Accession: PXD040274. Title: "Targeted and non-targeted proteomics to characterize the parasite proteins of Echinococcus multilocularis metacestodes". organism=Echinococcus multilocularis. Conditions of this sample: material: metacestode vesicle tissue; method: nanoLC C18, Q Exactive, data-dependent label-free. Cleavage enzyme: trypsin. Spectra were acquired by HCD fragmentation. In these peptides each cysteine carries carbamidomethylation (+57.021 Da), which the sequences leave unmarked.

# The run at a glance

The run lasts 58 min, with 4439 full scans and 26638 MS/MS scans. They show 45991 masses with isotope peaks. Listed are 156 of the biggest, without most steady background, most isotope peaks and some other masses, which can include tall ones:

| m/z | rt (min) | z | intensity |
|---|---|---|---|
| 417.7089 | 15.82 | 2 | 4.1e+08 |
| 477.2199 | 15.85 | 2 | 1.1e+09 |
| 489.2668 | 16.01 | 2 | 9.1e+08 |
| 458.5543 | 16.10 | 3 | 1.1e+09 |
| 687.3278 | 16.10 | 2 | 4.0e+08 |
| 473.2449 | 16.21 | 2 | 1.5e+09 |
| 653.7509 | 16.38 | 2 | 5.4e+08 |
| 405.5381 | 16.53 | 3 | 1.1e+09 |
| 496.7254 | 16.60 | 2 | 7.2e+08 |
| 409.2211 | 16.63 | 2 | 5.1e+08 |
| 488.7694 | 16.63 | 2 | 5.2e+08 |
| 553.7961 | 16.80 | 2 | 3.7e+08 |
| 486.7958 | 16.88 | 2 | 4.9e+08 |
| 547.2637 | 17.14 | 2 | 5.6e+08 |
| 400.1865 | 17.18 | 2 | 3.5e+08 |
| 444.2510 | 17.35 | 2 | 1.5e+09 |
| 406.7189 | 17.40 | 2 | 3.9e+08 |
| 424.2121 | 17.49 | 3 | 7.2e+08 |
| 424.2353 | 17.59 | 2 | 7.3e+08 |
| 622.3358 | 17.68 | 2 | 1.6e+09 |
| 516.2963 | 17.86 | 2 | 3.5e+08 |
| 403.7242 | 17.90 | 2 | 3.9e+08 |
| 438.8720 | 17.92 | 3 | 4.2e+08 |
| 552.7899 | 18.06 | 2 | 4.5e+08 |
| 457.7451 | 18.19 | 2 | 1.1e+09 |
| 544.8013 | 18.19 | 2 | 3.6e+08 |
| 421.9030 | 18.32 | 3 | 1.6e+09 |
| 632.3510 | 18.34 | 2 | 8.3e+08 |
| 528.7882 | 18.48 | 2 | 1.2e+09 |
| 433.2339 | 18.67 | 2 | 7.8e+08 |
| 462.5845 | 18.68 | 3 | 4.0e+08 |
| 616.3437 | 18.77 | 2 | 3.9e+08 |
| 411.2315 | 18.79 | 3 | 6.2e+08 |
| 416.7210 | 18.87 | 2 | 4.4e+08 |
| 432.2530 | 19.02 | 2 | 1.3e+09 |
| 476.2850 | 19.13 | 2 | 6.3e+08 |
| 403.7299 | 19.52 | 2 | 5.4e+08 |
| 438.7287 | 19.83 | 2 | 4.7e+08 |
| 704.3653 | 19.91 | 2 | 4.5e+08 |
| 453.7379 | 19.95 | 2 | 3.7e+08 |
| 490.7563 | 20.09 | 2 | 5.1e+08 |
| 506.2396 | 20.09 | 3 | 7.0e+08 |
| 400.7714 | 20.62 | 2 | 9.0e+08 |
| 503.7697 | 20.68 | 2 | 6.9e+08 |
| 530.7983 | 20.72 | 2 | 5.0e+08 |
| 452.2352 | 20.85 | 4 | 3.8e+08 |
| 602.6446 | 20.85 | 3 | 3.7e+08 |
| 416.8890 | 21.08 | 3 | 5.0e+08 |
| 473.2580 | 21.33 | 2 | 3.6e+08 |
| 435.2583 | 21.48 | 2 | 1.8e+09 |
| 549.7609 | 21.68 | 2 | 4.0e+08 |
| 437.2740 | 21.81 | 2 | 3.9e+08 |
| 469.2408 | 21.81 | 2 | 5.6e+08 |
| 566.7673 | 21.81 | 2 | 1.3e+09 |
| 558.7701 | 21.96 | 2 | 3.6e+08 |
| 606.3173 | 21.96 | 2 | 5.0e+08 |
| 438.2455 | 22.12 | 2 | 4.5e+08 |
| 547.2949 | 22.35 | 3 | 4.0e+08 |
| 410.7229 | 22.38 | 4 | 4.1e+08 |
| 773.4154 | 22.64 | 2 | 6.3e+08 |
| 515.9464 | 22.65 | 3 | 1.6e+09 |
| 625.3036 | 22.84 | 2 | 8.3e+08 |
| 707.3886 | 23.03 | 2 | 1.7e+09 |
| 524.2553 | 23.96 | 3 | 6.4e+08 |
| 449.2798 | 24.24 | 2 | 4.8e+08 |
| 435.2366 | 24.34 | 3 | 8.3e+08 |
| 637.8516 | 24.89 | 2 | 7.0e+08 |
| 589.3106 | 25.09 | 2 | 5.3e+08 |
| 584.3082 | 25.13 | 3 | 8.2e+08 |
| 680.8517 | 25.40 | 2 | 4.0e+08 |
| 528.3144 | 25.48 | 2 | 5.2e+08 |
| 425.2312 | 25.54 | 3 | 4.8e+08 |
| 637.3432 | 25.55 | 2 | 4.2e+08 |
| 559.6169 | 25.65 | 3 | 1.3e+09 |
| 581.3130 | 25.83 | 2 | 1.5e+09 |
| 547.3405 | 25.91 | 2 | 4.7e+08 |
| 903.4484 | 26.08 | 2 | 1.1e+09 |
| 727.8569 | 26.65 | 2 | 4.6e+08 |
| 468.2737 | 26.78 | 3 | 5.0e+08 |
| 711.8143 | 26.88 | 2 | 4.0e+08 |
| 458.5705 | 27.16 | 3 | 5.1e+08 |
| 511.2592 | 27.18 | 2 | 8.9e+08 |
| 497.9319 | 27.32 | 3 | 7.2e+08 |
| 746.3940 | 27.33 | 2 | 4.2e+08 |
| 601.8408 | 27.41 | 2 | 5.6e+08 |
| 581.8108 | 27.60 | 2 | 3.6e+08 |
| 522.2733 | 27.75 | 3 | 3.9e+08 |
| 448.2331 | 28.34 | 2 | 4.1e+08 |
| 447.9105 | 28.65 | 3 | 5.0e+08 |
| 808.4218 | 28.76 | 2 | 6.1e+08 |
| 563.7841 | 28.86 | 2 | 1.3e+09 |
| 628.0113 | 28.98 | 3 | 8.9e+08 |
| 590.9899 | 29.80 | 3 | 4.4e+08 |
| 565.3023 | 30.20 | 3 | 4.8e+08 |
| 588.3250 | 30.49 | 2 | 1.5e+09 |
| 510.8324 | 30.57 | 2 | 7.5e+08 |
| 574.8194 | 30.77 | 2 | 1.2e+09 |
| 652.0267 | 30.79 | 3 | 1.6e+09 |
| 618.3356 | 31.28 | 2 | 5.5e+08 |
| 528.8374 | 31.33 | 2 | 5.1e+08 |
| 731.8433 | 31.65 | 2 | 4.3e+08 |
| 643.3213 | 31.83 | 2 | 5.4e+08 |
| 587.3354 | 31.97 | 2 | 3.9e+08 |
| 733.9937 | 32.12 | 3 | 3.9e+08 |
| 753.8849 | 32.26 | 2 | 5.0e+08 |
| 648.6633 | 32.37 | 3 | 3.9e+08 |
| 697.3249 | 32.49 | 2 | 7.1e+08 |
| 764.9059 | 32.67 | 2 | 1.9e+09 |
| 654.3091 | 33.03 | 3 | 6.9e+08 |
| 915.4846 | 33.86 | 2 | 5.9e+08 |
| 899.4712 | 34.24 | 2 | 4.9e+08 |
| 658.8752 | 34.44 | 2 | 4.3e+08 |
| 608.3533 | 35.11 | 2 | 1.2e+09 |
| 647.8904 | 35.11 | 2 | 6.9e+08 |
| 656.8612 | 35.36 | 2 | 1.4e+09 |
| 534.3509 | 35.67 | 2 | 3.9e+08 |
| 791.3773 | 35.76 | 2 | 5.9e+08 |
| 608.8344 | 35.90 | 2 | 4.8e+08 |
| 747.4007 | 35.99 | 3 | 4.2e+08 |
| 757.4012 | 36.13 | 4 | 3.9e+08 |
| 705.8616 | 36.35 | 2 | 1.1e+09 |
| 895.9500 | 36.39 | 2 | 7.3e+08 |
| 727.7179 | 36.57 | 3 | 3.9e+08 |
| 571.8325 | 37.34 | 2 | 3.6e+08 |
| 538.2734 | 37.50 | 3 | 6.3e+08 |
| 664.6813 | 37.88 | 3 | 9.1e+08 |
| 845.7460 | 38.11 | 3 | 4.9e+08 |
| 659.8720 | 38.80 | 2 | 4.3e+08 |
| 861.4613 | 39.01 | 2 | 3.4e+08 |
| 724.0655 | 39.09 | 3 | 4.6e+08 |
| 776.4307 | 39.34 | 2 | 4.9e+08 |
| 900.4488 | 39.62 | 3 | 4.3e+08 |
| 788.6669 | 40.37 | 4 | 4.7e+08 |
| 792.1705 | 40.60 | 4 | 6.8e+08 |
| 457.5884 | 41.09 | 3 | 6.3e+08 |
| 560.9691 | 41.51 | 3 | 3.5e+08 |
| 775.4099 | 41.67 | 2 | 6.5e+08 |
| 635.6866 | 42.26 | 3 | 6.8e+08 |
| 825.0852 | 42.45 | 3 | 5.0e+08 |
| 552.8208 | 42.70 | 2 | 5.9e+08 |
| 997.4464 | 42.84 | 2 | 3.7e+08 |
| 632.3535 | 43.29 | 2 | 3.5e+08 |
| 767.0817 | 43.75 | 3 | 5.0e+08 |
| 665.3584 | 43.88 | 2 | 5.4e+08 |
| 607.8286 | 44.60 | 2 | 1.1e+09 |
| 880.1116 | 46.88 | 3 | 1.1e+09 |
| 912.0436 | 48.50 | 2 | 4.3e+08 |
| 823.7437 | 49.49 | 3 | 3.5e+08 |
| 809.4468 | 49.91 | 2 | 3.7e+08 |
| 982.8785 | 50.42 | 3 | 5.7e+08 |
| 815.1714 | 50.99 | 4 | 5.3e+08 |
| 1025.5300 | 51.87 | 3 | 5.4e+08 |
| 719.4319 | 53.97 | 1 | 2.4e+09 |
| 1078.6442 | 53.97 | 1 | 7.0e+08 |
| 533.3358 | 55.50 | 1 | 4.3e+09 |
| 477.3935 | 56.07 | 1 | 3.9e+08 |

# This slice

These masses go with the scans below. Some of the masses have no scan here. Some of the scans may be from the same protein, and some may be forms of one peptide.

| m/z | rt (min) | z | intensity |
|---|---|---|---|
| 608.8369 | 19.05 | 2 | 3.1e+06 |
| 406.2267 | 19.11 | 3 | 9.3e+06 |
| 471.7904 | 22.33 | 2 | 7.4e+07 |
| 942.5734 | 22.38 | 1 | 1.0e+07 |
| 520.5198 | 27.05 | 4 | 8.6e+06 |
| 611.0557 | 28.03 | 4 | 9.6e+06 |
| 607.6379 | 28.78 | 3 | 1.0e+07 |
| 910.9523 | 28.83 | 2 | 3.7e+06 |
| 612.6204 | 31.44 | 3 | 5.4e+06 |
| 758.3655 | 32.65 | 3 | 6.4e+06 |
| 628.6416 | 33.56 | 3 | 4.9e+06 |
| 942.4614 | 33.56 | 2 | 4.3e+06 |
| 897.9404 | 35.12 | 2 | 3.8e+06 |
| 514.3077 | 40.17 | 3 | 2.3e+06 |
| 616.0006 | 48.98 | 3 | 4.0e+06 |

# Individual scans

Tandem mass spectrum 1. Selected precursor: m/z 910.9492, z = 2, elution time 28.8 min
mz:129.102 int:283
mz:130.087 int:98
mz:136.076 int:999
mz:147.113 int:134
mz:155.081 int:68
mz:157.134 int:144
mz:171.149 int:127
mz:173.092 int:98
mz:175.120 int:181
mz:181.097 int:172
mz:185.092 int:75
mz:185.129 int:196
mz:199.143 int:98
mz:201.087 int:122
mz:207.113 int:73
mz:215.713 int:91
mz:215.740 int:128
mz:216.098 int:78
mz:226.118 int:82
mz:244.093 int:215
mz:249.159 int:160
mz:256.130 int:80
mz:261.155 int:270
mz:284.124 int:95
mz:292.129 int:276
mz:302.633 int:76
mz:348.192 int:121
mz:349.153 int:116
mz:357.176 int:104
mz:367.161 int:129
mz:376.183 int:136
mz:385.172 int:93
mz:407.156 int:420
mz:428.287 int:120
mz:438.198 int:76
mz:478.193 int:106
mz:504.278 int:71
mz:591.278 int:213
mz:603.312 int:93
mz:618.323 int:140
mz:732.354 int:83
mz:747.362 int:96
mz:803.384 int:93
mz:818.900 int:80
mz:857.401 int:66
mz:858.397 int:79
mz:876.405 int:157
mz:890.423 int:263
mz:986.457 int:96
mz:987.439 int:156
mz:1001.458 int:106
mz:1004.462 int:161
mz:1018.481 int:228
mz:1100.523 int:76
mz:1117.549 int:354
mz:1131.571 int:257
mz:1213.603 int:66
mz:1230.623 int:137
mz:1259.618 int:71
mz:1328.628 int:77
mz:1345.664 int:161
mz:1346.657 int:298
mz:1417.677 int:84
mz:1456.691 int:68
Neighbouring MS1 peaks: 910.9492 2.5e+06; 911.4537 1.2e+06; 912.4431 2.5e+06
Peak identities:
y1	147.113
y2	261.155
y3	376.183
y4	504.278
y5	618.323
y6	747.362
y7	876.405
y8	1004.462
y9	1117.549
y10	1230.623
y11	1345.664
y13^2+	818.900
b2	185.129
b3	348.192
b5	591.278
y1-H2O	129.102
y1-NH3	130.087
y7-H2O	858.397
y8-H2O	986.457
y8-NH3	987.439
y9-NH3	1100.523
y10-NH3	1213.603
y11-NH3	1328.628
y12-NH3	1456.691
a2	157.134
int(QD-CO)	216.098
int(QD)	244.093
int(YQ)	292.129
int(QDI)	357.176
int(YQD)	407.156
int(AYQD)	478.193
immonium Y	136.076
Possible sequences:
  LAYQDILQEENKDNK	very likely
Source protein: Annexin (EmuJ_000111500, A0A087VYF1)

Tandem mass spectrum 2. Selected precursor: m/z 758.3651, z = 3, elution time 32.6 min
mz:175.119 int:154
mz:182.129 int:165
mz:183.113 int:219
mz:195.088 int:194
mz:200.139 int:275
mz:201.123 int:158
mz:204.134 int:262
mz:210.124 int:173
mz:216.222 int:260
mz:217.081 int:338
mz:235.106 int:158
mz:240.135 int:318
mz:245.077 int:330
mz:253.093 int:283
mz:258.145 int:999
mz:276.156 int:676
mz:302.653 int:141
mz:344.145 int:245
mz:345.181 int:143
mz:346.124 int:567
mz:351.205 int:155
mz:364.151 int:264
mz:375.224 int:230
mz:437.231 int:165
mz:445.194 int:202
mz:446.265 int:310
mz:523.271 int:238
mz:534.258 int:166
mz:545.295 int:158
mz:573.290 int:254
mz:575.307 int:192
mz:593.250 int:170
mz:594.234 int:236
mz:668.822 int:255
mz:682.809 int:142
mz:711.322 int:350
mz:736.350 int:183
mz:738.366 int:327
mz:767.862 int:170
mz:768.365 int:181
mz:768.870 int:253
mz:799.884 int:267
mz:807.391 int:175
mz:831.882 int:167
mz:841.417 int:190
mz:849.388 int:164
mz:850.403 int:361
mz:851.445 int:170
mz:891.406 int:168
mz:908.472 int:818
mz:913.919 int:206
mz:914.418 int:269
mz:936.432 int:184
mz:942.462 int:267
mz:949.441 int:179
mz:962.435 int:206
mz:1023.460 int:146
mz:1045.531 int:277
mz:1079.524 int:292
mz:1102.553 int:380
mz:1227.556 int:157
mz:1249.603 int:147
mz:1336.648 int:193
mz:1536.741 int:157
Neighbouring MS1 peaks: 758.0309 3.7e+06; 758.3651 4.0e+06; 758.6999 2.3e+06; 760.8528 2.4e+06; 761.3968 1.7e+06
Peak identities:
y2	276.156
y3	375.224
y4	446.265
y5	575.307
y6	738.366
y7	851.445
y8	908.472
y9	1045.531
y9^2+	523.271
y10	1102.553
y11	1249.603
y12	1336.648
y12^2+	668.822
y14	1536.741
y14^2+	768.870
y15^2+	850.403
b3	345.181
b5	573.290
b6	736.350
b7	807.391
b8	936.432
b9	1023.460
b11	1227.556
b12^2+	682.809
b13^2+	711.322
b14^2+	767.862
b15^2+	849.388
b16^2+	913.919
b17^2+	949.441
y2-H2O	258.145
a5	545.295
int(GH)	195.088
int(TD)	217.081
int(YA)	235.106
int(DE)	245.077
int(DEV)	344.145
int(TDE)	346.124
int(YAE)	364.151
int(TDEV)	445.194
b14^2+ isotope	768.365
b16^2+ isotope	914.418
Possible sequences:
  KTDEVYAESFGHGLYEAVEK picked at isotope +1	near certain
Source protein: Annexin (EmuJ_000111500, A0A087VYF1)

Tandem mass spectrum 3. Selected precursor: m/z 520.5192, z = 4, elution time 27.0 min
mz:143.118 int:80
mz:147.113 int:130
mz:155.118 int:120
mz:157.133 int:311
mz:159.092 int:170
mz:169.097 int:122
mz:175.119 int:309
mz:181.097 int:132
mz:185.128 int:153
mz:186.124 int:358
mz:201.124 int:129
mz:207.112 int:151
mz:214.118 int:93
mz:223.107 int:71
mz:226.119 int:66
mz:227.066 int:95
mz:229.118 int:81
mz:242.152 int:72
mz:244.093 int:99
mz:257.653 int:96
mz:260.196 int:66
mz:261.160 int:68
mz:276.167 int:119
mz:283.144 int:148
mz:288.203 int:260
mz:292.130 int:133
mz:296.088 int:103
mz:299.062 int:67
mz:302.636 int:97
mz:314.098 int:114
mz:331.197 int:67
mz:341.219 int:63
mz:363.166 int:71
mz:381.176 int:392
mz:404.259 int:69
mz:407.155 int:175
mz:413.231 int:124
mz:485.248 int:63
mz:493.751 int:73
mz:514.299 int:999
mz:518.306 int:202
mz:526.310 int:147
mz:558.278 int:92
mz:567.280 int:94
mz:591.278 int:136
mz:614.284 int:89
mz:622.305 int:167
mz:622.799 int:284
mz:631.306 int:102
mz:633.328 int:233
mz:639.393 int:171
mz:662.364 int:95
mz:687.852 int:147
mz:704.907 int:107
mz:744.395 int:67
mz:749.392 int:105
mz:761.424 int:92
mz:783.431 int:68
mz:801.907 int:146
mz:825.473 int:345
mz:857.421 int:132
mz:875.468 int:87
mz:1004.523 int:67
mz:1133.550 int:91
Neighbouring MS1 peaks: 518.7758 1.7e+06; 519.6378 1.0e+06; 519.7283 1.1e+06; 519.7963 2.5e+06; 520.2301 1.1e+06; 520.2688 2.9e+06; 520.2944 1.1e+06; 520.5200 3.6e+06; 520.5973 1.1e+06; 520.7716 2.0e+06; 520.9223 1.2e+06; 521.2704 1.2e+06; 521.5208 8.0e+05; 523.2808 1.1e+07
Peak identities:
y1	175.119
y2	276.167
y3	404.259
y4	518.306
y5	633.328
y6	761.424
y7	875.468
y8	1004.523
y9	1133.550
y9^2+	567.280
y10^2+	631.306
y11^2+	687.852
y12^2+	744.395
y13^2+	801.907
b2	185.128
b5	591.278
y8-H2O^2+	493.751
y9-H2O^2+	558.278
y10-H2O^2+	622.305
y10-NH3^2+	622.799
y14-NH3^2+	857.421
a2	157.133
int(AYQ)	363.166
int(YQD)	407.155
Possible sequences:
  LAYQDILQEENKDNKTR picked at isotope +1	near certain
Source protein: Annexin (EmuJ_000111500, A0A087VYF1)

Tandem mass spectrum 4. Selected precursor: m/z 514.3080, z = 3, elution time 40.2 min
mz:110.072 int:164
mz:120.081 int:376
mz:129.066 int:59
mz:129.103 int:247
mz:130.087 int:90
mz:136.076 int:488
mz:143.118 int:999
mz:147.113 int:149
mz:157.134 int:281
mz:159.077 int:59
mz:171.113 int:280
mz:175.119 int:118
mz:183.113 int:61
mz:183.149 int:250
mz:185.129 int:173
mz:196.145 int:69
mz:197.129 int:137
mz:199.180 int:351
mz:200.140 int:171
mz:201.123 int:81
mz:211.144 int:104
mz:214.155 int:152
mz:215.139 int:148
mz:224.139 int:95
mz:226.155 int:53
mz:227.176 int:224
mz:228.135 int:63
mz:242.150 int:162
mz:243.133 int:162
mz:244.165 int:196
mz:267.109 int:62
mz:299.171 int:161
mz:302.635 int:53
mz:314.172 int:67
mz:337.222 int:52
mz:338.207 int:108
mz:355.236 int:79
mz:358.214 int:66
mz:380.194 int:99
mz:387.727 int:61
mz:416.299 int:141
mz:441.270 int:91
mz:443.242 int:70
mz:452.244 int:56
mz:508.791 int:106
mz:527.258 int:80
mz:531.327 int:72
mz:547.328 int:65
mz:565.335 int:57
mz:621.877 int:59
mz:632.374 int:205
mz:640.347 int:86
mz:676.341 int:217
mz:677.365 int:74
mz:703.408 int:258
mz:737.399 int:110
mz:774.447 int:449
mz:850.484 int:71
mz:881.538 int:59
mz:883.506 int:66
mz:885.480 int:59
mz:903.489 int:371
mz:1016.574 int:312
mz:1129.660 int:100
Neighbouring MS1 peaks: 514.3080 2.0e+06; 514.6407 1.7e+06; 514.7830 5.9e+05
Peak identities:
y1	147.113
y3	416.299
y4	531.327
y5	632.374
y6	703.408
y7	774.447
y7^2+	387.727
y8	903.489
y8^2+	452.244
y9	1016.574
y9^2+	508.791
y10	1129.660
y10^2+	565.335
y11^2+	621.877
b2	171.113
b3	299.171
y1-H2O	129.103
y1-NH3	130.087
y3-NH3^2+	200.140
y8-H2O	885.480
y8-H2O^2+	443.242
a2	143.118
int(LI-CO)	199.180
int(LQ-CO)	214.155
int(LE-CO)	215.139
int(LI)	227.176
int(LQ)	242.150
int(LE)	243.133
int(LEA)	314.172
int(LQL)	355.236
Possible sequences:
  GLQLILEAATDRIK	near certain
Source protein: Annexin (EmuJ_000111500, A0A087VYF1)

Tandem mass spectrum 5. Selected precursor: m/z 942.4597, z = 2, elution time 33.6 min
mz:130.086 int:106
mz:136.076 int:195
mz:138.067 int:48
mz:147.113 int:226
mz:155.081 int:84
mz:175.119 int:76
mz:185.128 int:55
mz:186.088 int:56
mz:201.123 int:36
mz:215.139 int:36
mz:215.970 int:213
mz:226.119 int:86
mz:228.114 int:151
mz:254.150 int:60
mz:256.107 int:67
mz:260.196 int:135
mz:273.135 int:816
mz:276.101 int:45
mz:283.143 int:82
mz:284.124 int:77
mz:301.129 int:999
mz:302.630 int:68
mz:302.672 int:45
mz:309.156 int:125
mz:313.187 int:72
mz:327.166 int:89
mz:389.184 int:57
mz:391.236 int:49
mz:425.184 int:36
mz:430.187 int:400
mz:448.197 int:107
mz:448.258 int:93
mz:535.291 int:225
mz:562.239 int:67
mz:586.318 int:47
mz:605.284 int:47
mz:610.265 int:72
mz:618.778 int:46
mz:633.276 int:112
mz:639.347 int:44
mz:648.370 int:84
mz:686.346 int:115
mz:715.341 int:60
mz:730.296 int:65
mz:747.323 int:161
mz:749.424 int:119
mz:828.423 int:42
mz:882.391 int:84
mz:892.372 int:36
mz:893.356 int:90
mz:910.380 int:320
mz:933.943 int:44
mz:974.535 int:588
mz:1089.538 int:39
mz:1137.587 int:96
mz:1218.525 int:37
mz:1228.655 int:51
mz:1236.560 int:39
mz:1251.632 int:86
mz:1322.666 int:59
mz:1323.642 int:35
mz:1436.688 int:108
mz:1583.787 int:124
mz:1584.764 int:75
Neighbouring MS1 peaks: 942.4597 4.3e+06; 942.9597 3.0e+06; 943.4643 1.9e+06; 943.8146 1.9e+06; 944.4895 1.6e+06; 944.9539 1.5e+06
Peak identities:
y1	147.113
y2	260.196
y3	391.236
y4	448.258
y5	535.291
y6	648.370
y7	749.424
y9	974.535
y10	1137.587
y11	1251.632
y12	1322.666
y14	1583.787
b2	301.129
b3	448.197
b4	562.239
b5	633.276
b6	747.323
b7	910.380
b10	1236.560
b10^2+	618.778
y1-NH3	130.086
b3-H2O	430.187
b6-NH3	730.296
b7-H2O	892.372
b7-NH3	893.356
b10-H2O	1218.525
b10-NH3^2+	610.265
a2	273.135
a5	605.284
a7	882.391
prec-NH3^2+	933.943
int(NA)	186.088
int(LS)	201.123
int(TL)	215.139
int(PQ)	226.119
int(SGM)	276.101
int(PQT-H2O)	309.156
int(PQT)	327.166
int(YPQ)	389.184
int(YFN)	425.184
immonium Y	136.076
Possible sequences:
  HYFNANYPQTLSGMIK	near certain
Source protein: Annexin (EmuJ_000111500, A0A087VYF1)

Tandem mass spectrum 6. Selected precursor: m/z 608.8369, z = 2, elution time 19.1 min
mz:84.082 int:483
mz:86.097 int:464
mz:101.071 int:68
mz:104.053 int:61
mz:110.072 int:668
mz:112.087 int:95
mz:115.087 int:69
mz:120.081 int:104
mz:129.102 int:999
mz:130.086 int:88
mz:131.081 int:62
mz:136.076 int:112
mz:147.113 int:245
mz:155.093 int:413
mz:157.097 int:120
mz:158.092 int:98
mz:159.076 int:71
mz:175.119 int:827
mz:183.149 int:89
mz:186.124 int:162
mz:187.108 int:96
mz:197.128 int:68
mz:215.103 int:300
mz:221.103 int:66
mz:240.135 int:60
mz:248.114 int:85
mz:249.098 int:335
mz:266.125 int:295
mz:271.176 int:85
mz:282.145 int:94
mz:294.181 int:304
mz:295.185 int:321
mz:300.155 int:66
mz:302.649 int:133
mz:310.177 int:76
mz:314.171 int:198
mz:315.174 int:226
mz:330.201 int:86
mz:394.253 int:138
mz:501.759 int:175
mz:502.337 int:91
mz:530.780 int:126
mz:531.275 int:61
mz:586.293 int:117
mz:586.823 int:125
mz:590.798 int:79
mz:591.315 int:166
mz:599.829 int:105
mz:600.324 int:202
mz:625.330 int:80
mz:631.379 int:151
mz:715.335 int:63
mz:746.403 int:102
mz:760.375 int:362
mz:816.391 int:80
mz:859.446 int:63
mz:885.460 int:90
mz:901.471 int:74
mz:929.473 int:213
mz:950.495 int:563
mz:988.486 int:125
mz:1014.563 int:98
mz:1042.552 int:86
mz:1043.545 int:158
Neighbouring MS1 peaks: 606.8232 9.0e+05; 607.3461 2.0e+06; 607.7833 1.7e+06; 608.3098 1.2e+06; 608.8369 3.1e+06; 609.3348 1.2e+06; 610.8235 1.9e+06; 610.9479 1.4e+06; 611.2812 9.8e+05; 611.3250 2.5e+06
Peak identities:
y1	175.119
y4	502.337
y5	631.379
y6	746.403
b2	157.097
b6	586.293
b7	715.335
b8	816.391
b9	929.473
b10	1042.552
y1-NH3	158.092
y2-NH3	271.176
y9-NH3	1043.545
a2	129.102
a3	186.124
a9	901.471
a10	1014.563
prec-H2O^2+	599.829
prec-NH3^2+	600.324
immonium L/I	86.097
immonium R-NH3	112.087
Possible sequences:
  GVGTRDETLIR	near certain
Source protein: Annexin (EmuJ_000111500, A0A087VYF1)

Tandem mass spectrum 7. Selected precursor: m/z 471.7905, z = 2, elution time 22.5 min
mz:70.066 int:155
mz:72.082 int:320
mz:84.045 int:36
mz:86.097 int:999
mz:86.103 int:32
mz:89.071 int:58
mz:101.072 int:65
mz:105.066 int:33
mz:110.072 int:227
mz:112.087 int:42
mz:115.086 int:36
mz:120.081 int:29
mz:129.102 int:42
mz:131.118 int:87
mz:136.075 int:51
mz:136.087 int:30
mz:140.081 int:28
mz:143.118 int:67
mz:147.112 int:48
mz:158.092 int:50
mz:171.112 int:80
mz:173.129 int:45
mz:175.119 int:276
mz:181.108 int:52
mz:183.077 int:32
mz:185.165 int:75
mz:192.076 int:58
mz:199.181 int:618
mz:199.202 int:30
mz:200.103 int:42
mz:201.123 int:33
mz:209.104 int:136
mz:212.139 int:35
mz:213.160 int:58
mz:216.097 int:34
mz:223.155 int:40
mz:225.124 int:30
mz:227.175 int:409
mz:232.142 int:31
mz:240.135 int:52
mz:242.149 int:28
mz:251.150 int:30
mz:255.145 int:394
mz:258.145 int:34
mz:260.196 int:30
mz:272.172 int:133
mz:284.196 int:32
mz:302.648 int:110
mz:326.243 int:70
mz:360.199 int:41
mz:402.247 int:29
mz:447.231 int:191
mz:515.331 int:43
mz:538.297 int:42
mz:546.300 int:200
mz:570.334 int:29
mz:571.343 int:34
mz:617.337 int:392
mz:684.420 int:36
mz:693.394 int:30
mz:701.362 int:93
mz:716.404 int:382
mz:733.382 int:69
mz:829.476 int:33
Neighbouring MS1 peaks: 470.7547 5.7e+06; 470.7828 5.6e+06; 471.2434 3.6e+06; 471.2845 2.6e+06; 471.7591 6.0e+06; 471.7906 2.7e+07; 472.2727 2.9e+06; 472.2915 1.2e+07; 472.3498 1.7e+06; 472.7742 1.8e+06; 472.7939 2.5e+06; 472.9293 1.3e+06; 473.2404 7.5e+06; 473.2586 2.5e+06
Peak identities:
y1	175.119
y2	232.142
y3	360.199
y4	447.231
y5	546.300
y6	617.337
y7	716.404
b2	227.175
b3	326.243
y1-NH3	158.092
a2	199.181
int(VA-CO)	143.118
int(VA)	171.112
int(LV-CO)	185.165
int(LV)	213.160
int(SQ)	216.097
int(AVS-H2O)	240.135
int(AVS)	258.145
int(LVA)	284.196
immonium V	72.082
immonium Q-NH3	84.045
immonium L/I	86.097
immonium Q	101.072
immonium R-NH3	112.087
Possible sequences:
  LLVAVSQGR	near certain
Source protein: Annexin (EmuJ_000111500, A0A087VYF1)

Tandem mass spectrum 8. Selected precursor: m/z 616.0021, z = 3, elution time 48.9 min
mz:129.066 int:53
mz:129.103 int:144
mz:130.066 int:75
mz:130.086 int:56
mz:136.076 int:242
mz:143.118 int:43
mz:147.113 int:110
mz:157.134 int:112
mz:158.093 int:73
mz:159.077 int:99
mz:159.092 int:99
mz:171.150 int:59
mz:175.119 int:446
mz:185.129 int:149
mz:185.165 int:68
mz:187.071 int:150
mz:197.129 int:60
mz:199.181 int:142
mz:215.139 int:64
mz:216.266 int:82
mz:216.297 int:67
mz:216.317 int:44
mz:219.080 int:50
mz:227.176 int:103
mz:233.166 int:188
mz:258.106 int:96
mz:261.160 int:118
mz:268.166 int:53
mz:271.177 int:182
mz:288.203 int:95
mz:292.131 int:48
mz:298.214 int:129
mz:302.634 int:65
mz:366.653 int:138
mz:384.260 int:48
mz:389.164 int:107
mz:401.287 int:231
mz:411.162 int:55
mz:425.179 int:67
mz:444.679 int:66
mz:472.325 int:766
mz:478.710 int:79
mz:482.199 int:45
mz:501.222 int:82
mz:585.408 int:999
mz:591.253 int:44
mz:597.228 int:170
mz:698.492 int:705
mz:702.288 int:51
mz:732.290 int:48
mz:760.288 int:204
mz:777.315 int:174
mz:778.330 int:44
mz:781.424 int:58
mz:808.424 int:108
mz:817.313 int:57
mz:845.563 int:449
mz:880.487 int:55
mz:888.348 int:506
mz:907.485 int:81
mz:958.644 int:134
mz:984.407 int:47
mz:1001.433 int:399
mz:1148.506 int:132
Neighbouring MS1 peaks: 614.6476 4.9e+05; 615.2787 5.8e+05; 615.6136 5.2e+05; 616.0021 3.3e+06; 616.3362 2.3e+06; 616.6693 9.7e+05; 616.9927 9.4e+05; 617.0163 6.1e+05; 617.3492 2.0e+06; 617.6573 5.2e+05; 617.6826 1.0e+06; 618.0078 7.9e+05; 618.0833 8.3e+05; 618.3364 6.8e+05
Peak identities:
y1	175.119
y2	288.203
y3	401.287
y4	472.325
y5	585.408
y6	698.492
y7	845.563
y8	958.644
b2	187.071
b4	425.179
b5	482.199
b6	597.228
b7	760.288
b8	888.348
b8^2+	444.679
b9	1001.433
b9^2+	501.222
b10	1148.506
y1-NH3	158.093
y2-NH3	271.177
y3-NH3	384.260
b9-NH3	984.407
a2	159.077
int(LA-CO)	157.134
int(LA)	185.129
int(LL-CO)	199.181
int(LL)	227.176
int(LF-CO)	233.166
int(LF)	261.160
int(YQ)	292.131
int(LLA)	298.214
int(DTHG)	411.162
immonium Y	136.076
Possible sequences:
  ADTHGDYQLFLLAILR	near certain
Source protein: Annexin (EmuJ_000111500, A0A087VYF1)

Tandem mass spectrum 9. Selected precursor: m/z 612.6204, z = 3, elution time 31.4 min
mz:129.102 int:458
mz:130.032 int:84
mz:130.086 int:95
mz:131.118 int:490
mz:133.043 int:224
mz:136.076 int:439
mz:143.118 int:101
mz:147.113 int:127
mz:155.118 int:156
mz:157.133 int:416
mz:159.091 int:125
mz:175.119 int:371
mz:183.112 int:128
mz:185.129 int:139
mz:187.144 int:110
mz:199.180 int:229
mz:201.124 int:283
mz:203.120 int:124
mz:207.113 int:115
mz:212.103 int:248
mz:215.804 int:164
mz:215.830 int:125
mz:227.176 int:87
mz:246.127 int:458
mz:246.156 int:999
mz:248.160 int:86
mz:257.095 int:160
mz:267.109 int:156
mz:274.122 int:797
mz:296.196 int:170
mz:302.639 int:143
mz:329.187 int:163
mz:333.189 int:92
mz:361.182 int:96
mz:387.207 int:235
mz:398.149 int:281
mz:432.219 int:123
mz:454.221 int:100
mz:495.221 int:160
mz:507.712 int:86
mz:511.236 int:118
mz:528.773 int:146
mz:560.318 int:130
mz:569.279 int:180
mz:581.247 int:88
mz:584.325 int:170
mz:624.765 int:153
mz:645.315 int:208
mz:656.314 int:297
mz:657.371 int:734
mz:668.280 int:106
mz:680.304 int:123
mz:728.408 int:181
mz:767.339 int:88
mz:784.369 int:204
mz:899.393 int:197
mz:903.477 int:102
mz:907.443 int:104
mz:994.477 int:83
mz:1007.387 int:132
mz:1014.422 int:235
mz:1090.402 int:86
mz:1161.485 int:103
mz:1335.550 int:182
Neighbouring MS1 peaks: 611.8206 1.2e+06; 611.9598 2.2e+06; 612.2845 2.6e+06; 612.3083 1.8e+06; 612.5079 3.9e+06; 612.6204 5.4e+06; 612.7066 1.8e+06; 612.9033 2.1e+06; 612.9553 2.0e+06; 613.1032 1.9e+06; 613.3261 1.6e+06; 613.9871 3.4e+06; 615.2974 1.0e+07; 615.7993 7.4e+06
Peak identities:
y1	175.119
y2	246.156
y3	361.182
y4	432.219
y5	569.279
y6	656.314
y7	784.369
y8	899.393
y9	1014.422
y9^2+	507.712
y10	1161.485
y10^2+	581.247
y11^2+	624.765
y12	1335.550
y12^2+	668.280
b2	274.122
b3	387.207
y7-NH3	767.339
a2	246.127
immonium C(cam)	133.043
Possible sequences:
  ICLLSSFDDQSHADAR picked at isotope +1	near certain
Source protein: Annexin (EmuJ_000111500, A0A087VYF1)

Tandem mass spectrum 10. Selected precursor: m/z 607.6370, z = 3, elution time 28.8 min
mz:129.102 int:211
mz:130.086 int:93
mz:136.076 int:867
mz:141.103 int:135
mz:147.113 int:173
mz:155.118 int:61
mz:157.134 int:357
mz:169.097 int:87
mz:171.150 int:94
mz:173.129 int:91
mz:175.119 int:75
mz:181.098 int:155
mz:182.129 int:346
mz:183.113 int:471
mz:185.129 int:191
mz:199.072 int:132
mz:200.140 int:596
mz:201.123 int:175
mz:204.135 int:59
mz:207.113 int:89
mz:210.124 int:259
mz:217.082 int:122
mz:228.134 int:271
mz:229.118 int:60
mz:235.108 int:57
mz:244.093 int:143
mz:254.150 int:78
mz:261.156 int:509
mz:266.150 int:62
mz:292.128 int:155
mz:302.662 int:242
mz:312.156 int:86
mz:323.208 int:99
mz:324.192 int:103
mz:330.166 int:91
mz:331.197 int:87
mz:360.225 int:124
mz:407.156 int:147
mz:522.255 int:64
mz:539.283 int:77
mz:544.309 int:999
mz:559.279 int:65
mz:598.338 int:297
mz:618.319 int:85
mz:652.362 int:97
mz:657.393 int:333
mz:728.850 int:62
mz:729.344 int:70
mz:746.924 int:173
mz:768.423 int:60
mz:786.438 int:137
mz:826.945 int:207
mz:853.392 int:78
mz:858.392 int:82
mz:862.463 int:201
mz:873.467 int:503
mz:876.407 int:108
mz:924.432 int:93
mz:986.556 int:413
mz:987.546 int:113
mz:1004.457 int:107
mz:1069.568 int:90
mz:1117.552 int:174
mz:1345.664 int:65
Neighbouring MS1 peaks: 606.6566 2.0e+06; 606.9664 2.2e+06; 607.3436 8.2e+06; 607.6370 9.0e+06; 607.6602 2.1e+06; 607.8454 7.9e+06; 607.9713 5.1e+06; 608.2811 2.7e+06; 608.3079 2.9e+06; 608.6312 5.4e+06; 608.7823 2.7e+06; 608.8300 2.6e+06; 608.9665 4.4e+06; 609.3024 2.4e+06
The same neutral mass as scan 1, at another charge and at about the same time. Shared peaks include scan 1's b2, y1, y2, y5, y7, y8, y9 and y11.
Peak identities:
y1	147.113
y2	261.156
y5	618.319
y7	876.407
y8	1004.457
y9	1117.552
y9^2+	559.279
y11	1345.664
b2	185.129
y1-H2O	129.102
y1-NH3	130.086
y7-H2O	858.392
y12-NH3^2+	728.850
a2	157.134
int(YQD)	407.156
immonium Y	136.076
Possible sequences:
  LAYQDILQEENKDNK	near certain
Source protein: Annexin (EmuJ_000111500, A0A087VYF1)

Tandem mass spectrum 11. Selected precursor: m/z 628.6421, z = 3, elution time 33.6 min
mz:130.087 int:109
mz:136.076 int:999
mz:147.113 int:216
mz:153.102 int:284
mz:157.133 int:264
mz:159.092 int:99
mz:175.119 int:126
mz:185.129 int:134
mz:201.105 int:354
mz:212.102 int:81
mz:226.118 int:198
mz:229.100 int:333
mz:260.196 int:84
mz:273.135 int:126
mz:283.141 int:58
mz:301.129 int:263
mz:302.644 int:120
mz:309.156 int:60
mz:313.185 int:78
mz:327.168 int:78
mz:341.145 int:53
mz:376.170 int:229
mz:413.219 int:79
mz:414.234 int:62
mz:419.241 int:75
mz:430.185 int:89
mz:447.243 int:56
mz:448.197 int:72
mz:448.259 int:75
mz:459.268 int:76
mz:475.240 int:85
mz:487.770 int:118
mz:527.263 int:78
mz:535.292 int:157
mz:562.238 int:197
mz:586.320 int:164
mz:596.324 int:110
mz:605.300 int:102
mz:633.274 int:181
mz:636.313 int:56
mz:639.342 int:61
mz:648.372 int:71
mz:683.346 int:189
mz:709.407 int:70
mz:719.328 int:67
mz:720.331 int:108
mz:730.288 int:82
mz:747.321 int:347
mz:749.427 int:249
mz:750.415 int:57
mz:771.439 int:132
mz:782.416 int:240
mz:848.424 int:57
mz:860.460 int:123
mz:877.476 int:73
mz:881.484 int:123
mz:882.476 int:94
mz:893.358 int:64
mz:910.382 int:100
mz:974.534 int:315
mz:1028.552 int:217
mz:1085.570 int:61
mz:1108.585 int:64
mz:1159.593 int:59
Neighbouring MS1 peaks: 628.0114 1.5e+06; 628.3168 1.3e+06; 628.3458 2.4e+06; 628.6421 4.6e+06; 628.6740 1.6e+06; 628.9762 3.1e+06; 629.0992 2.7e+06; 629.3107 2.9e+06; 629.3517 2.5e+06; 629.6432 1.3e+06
Same neutral mass as scan 5, in a different charge state and at about the same time. Recurring here: that scan's b7, y1, y2, y4, y5, y6, y7 and y9.
Peak identities:
y1	147.113
y2	260.196
y4	448.259
y5	535.292
y6	648.372
y7	749.427
y8	877.476
y9	974.534
y9^2+	487.770
b2	301.129
b3	448.197
b4	562.238
b5	633.274
b6	747.321
b7	910.382
y1-NH3	130.087
y8-NH3	860.460
b3-H2O	430.185
b6-NH3	730.288
b7-NH3	893.358
a2	273.135
a6	719.328
int(PQ)	226.118
int(PQT-H2O)	309.156
int(PQT)	327.168
immonium Y	136.076
Possible sequences:
  HYFNANYPQTLSGMIK	near certain
Source protein: Annexin (EmuJ_000111500, A0A087VYF1)

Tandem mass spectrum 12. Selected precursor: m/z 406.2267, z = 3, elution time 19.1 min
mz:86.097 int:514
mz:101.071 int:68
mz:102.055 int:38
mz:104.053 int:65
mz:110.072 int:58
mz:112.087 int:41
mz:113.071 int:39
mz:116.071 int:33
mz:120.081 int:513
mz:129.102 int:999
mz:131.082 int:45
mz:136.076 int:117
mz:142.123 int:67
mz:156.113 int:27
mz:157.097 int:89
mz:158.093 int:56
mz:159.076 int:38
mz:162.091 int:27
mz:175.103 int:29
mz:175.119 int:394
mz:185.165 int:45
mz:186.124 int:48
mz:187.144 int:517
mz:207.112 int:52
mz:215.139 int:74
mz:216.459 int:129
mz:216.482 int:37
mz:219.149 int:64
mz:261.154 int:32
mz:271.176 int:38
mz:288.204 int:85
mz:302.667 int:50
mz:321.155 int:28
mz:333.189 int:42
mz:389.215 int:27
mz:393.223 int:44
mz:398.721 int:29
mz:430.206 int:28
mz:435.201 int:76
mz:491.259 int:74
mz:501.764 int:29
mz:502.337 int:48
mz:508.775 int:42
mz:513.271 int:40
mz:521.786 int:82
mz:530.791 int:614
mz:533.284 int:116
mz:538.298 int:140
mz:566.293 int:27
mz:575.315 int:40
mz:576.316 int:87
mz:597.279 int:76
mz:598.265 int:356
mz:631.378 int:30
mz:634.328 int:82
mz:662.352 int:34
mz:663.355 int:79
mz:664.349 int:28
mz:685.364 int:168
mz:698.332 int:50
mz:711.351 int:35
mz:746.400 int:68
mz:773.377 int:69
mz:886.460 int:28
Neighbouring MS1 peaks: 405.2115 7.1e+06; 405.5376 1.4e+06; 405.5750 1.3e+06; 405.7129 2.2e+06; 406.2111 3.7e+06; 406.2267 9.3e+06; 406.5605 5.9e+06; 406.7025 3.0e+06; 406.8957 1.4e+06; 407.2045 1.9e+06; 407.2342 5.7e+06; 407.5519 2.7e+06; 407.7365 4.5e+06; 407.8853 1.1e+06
The same neutral mass as scan 6, at another charge and at about the same time. The peaks in common include that scan's b2, y1, y4, y5 and y6.
Peak identities:
y1	175.119
y2	288.204
y4	502.337
y5	631.378
y6	746.400
y9^2+	530.791
b2	157.097
b10^2+	521.786
y1-NH3	158.093
y2-NH3	271.176
b10-NH3^2+	513.271
a2	129.102
a3	186.124
int(GT-CO)	131.082
int(GT)	159.076
int(TL-CO)	187.144
int(TL)	215.139
int(GTRD)	430.206
immonium L/I	86.097
immonium E	102.055
immonium R-NH3	112.087
Possible sequences:
  GVGTRDETLIR	near certain
Source protein: Annexin (EmuJ_000111500, A0A087VYF1)

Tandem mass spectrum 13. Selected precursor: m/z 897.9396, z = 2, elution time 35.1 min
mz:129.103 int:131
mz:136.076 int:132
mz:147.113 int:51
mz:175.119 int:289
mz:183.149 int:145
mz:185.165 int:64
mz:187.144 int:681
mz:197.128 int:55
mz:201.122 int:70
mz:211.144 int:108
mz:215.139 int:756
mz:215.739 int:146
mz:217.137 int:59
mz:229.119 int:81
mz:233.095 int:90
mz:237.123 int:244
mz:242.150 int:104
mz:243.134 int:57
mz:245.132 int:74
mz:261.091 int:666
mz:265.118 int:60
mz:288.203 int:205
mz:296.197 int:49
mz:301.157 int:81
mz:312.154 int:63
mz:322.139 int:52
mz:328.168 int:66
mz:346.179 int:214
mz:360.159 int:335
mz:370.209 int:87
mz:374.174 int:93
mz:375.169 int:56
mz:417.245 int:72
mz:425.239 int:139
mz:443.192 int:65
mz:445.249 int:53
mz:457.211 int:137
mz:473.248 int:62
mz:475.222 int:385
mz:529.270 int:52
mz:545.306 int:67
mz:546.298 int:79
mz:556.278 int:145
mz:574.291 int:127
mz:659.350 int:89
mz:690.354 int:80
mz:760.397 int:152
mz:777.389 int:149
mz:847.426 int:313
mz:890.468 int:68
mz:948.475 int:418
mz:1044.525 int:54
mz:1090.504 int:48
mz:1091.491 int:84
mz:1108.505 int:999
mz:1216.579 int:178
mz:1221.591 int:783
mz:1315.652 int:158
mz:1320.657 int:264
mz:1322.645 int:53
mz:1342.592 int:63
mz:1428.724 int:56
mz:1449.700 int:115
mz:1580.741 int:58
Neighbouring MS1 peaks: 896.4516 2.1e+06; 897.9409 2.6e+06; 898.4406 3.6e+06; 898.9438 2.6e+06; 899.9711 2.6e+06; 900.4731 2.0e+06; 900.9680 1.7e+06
Peak identities:
y1	175.119
y2	288.203
y3	417.245
y4	545.306
y5	659.350
y6	760.397
y7	847.426
y8	948.475
y9	1108.505
y10	1221.591
y11	1320.657
y12	1449.700
y13	1580.741
b2	215.139
b3	346.179
b4	475.222
b5	574.291
y9-H2O	1090.504
b2-H2O	197.128
b3-H2O	328.168
b4-H2O	457.211
b5-H2O	556.278
a2	187.144
a5	546.298
int(EV-CO)	201.122
int(LM-CO)	217.137
int(EV)	229.119
int(ME-CO)	233.095
int(EI)	243.134
int(LM)	245.132
int(ME)	261.091
int(MEV)	360.159
int(LME)	374.174
int(ICT)	375.169
Possible sequences:
  TLMEVICTSTNQEIR	near certain
Source protein: Annexin (EmuJ_000111500, A0A087VYF1)

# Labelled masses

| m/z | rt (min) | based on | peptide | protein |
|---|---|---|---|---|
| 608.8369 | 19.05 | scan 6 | GVGTRDETLIR | Annexin (A0A087VYF1) |
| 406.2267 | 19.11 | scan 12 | GVGTRDETLIR | Annexin (A0A087VYF1) |
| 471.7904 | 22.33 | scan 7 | LLVAVSQGR | Annexin (A0A087VYF1) |
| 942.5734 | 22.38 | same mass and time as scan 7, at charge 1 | LLVAVSQGR | Annexin (A0A087VYF1) |
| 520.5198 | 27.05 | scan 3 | LAYQDILQEENKDNKTR picked at isotope +1 | Annexin (A0A087VYF1) |
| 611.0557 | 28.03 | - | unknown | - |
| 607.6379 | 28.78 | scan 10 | LAYQDILQEENKDNK | Annexin (A0A087VYF1) |
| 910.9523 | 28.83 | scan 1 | LAYQDILQEENKDNK | Annexin (A0A087VYF1) |
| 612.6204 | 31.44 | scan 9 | ICLLSSFDDQSHADAR picked at isotope +1 | Annexin (A0A087VYF1) |
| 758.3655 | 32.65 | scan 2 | KTDEVYAESFGHGLYEAVEK picked at isotope +1 | Annexin (A0A087VYF1) |
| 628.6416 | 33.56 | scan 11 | HYFNANYPQTLSGMIK | Annexin (A0A087VYF1) |
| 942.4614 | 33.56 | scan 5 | HYFNANYPQTLSGMIK | Annexin (A0A087VYF1) |
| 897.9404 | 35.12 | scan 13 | TLMEVICTSTNQEIR | Annexin (A0A087VYF1) |
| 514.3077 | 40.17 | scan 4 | GLQLILEAATDRIK | Annexin (A0A087VYF1) |
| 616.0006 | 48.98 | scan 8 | ADTHGDYQLFLLAILR | Annexin (A0A087VYF1) |

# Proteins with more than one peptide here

- Scans 1, 2, 3, 4, 5, 6, 7, 8, 9, 10, 11, 12 and 13: 10 peptides of Annexin (EmuJ_000111500, A0A087VYF1). These scans cover residues 77-92, 107-121, 125-141, 158-166, 212-231, 240-253, 265-275 and 290-321 of its 325 residues.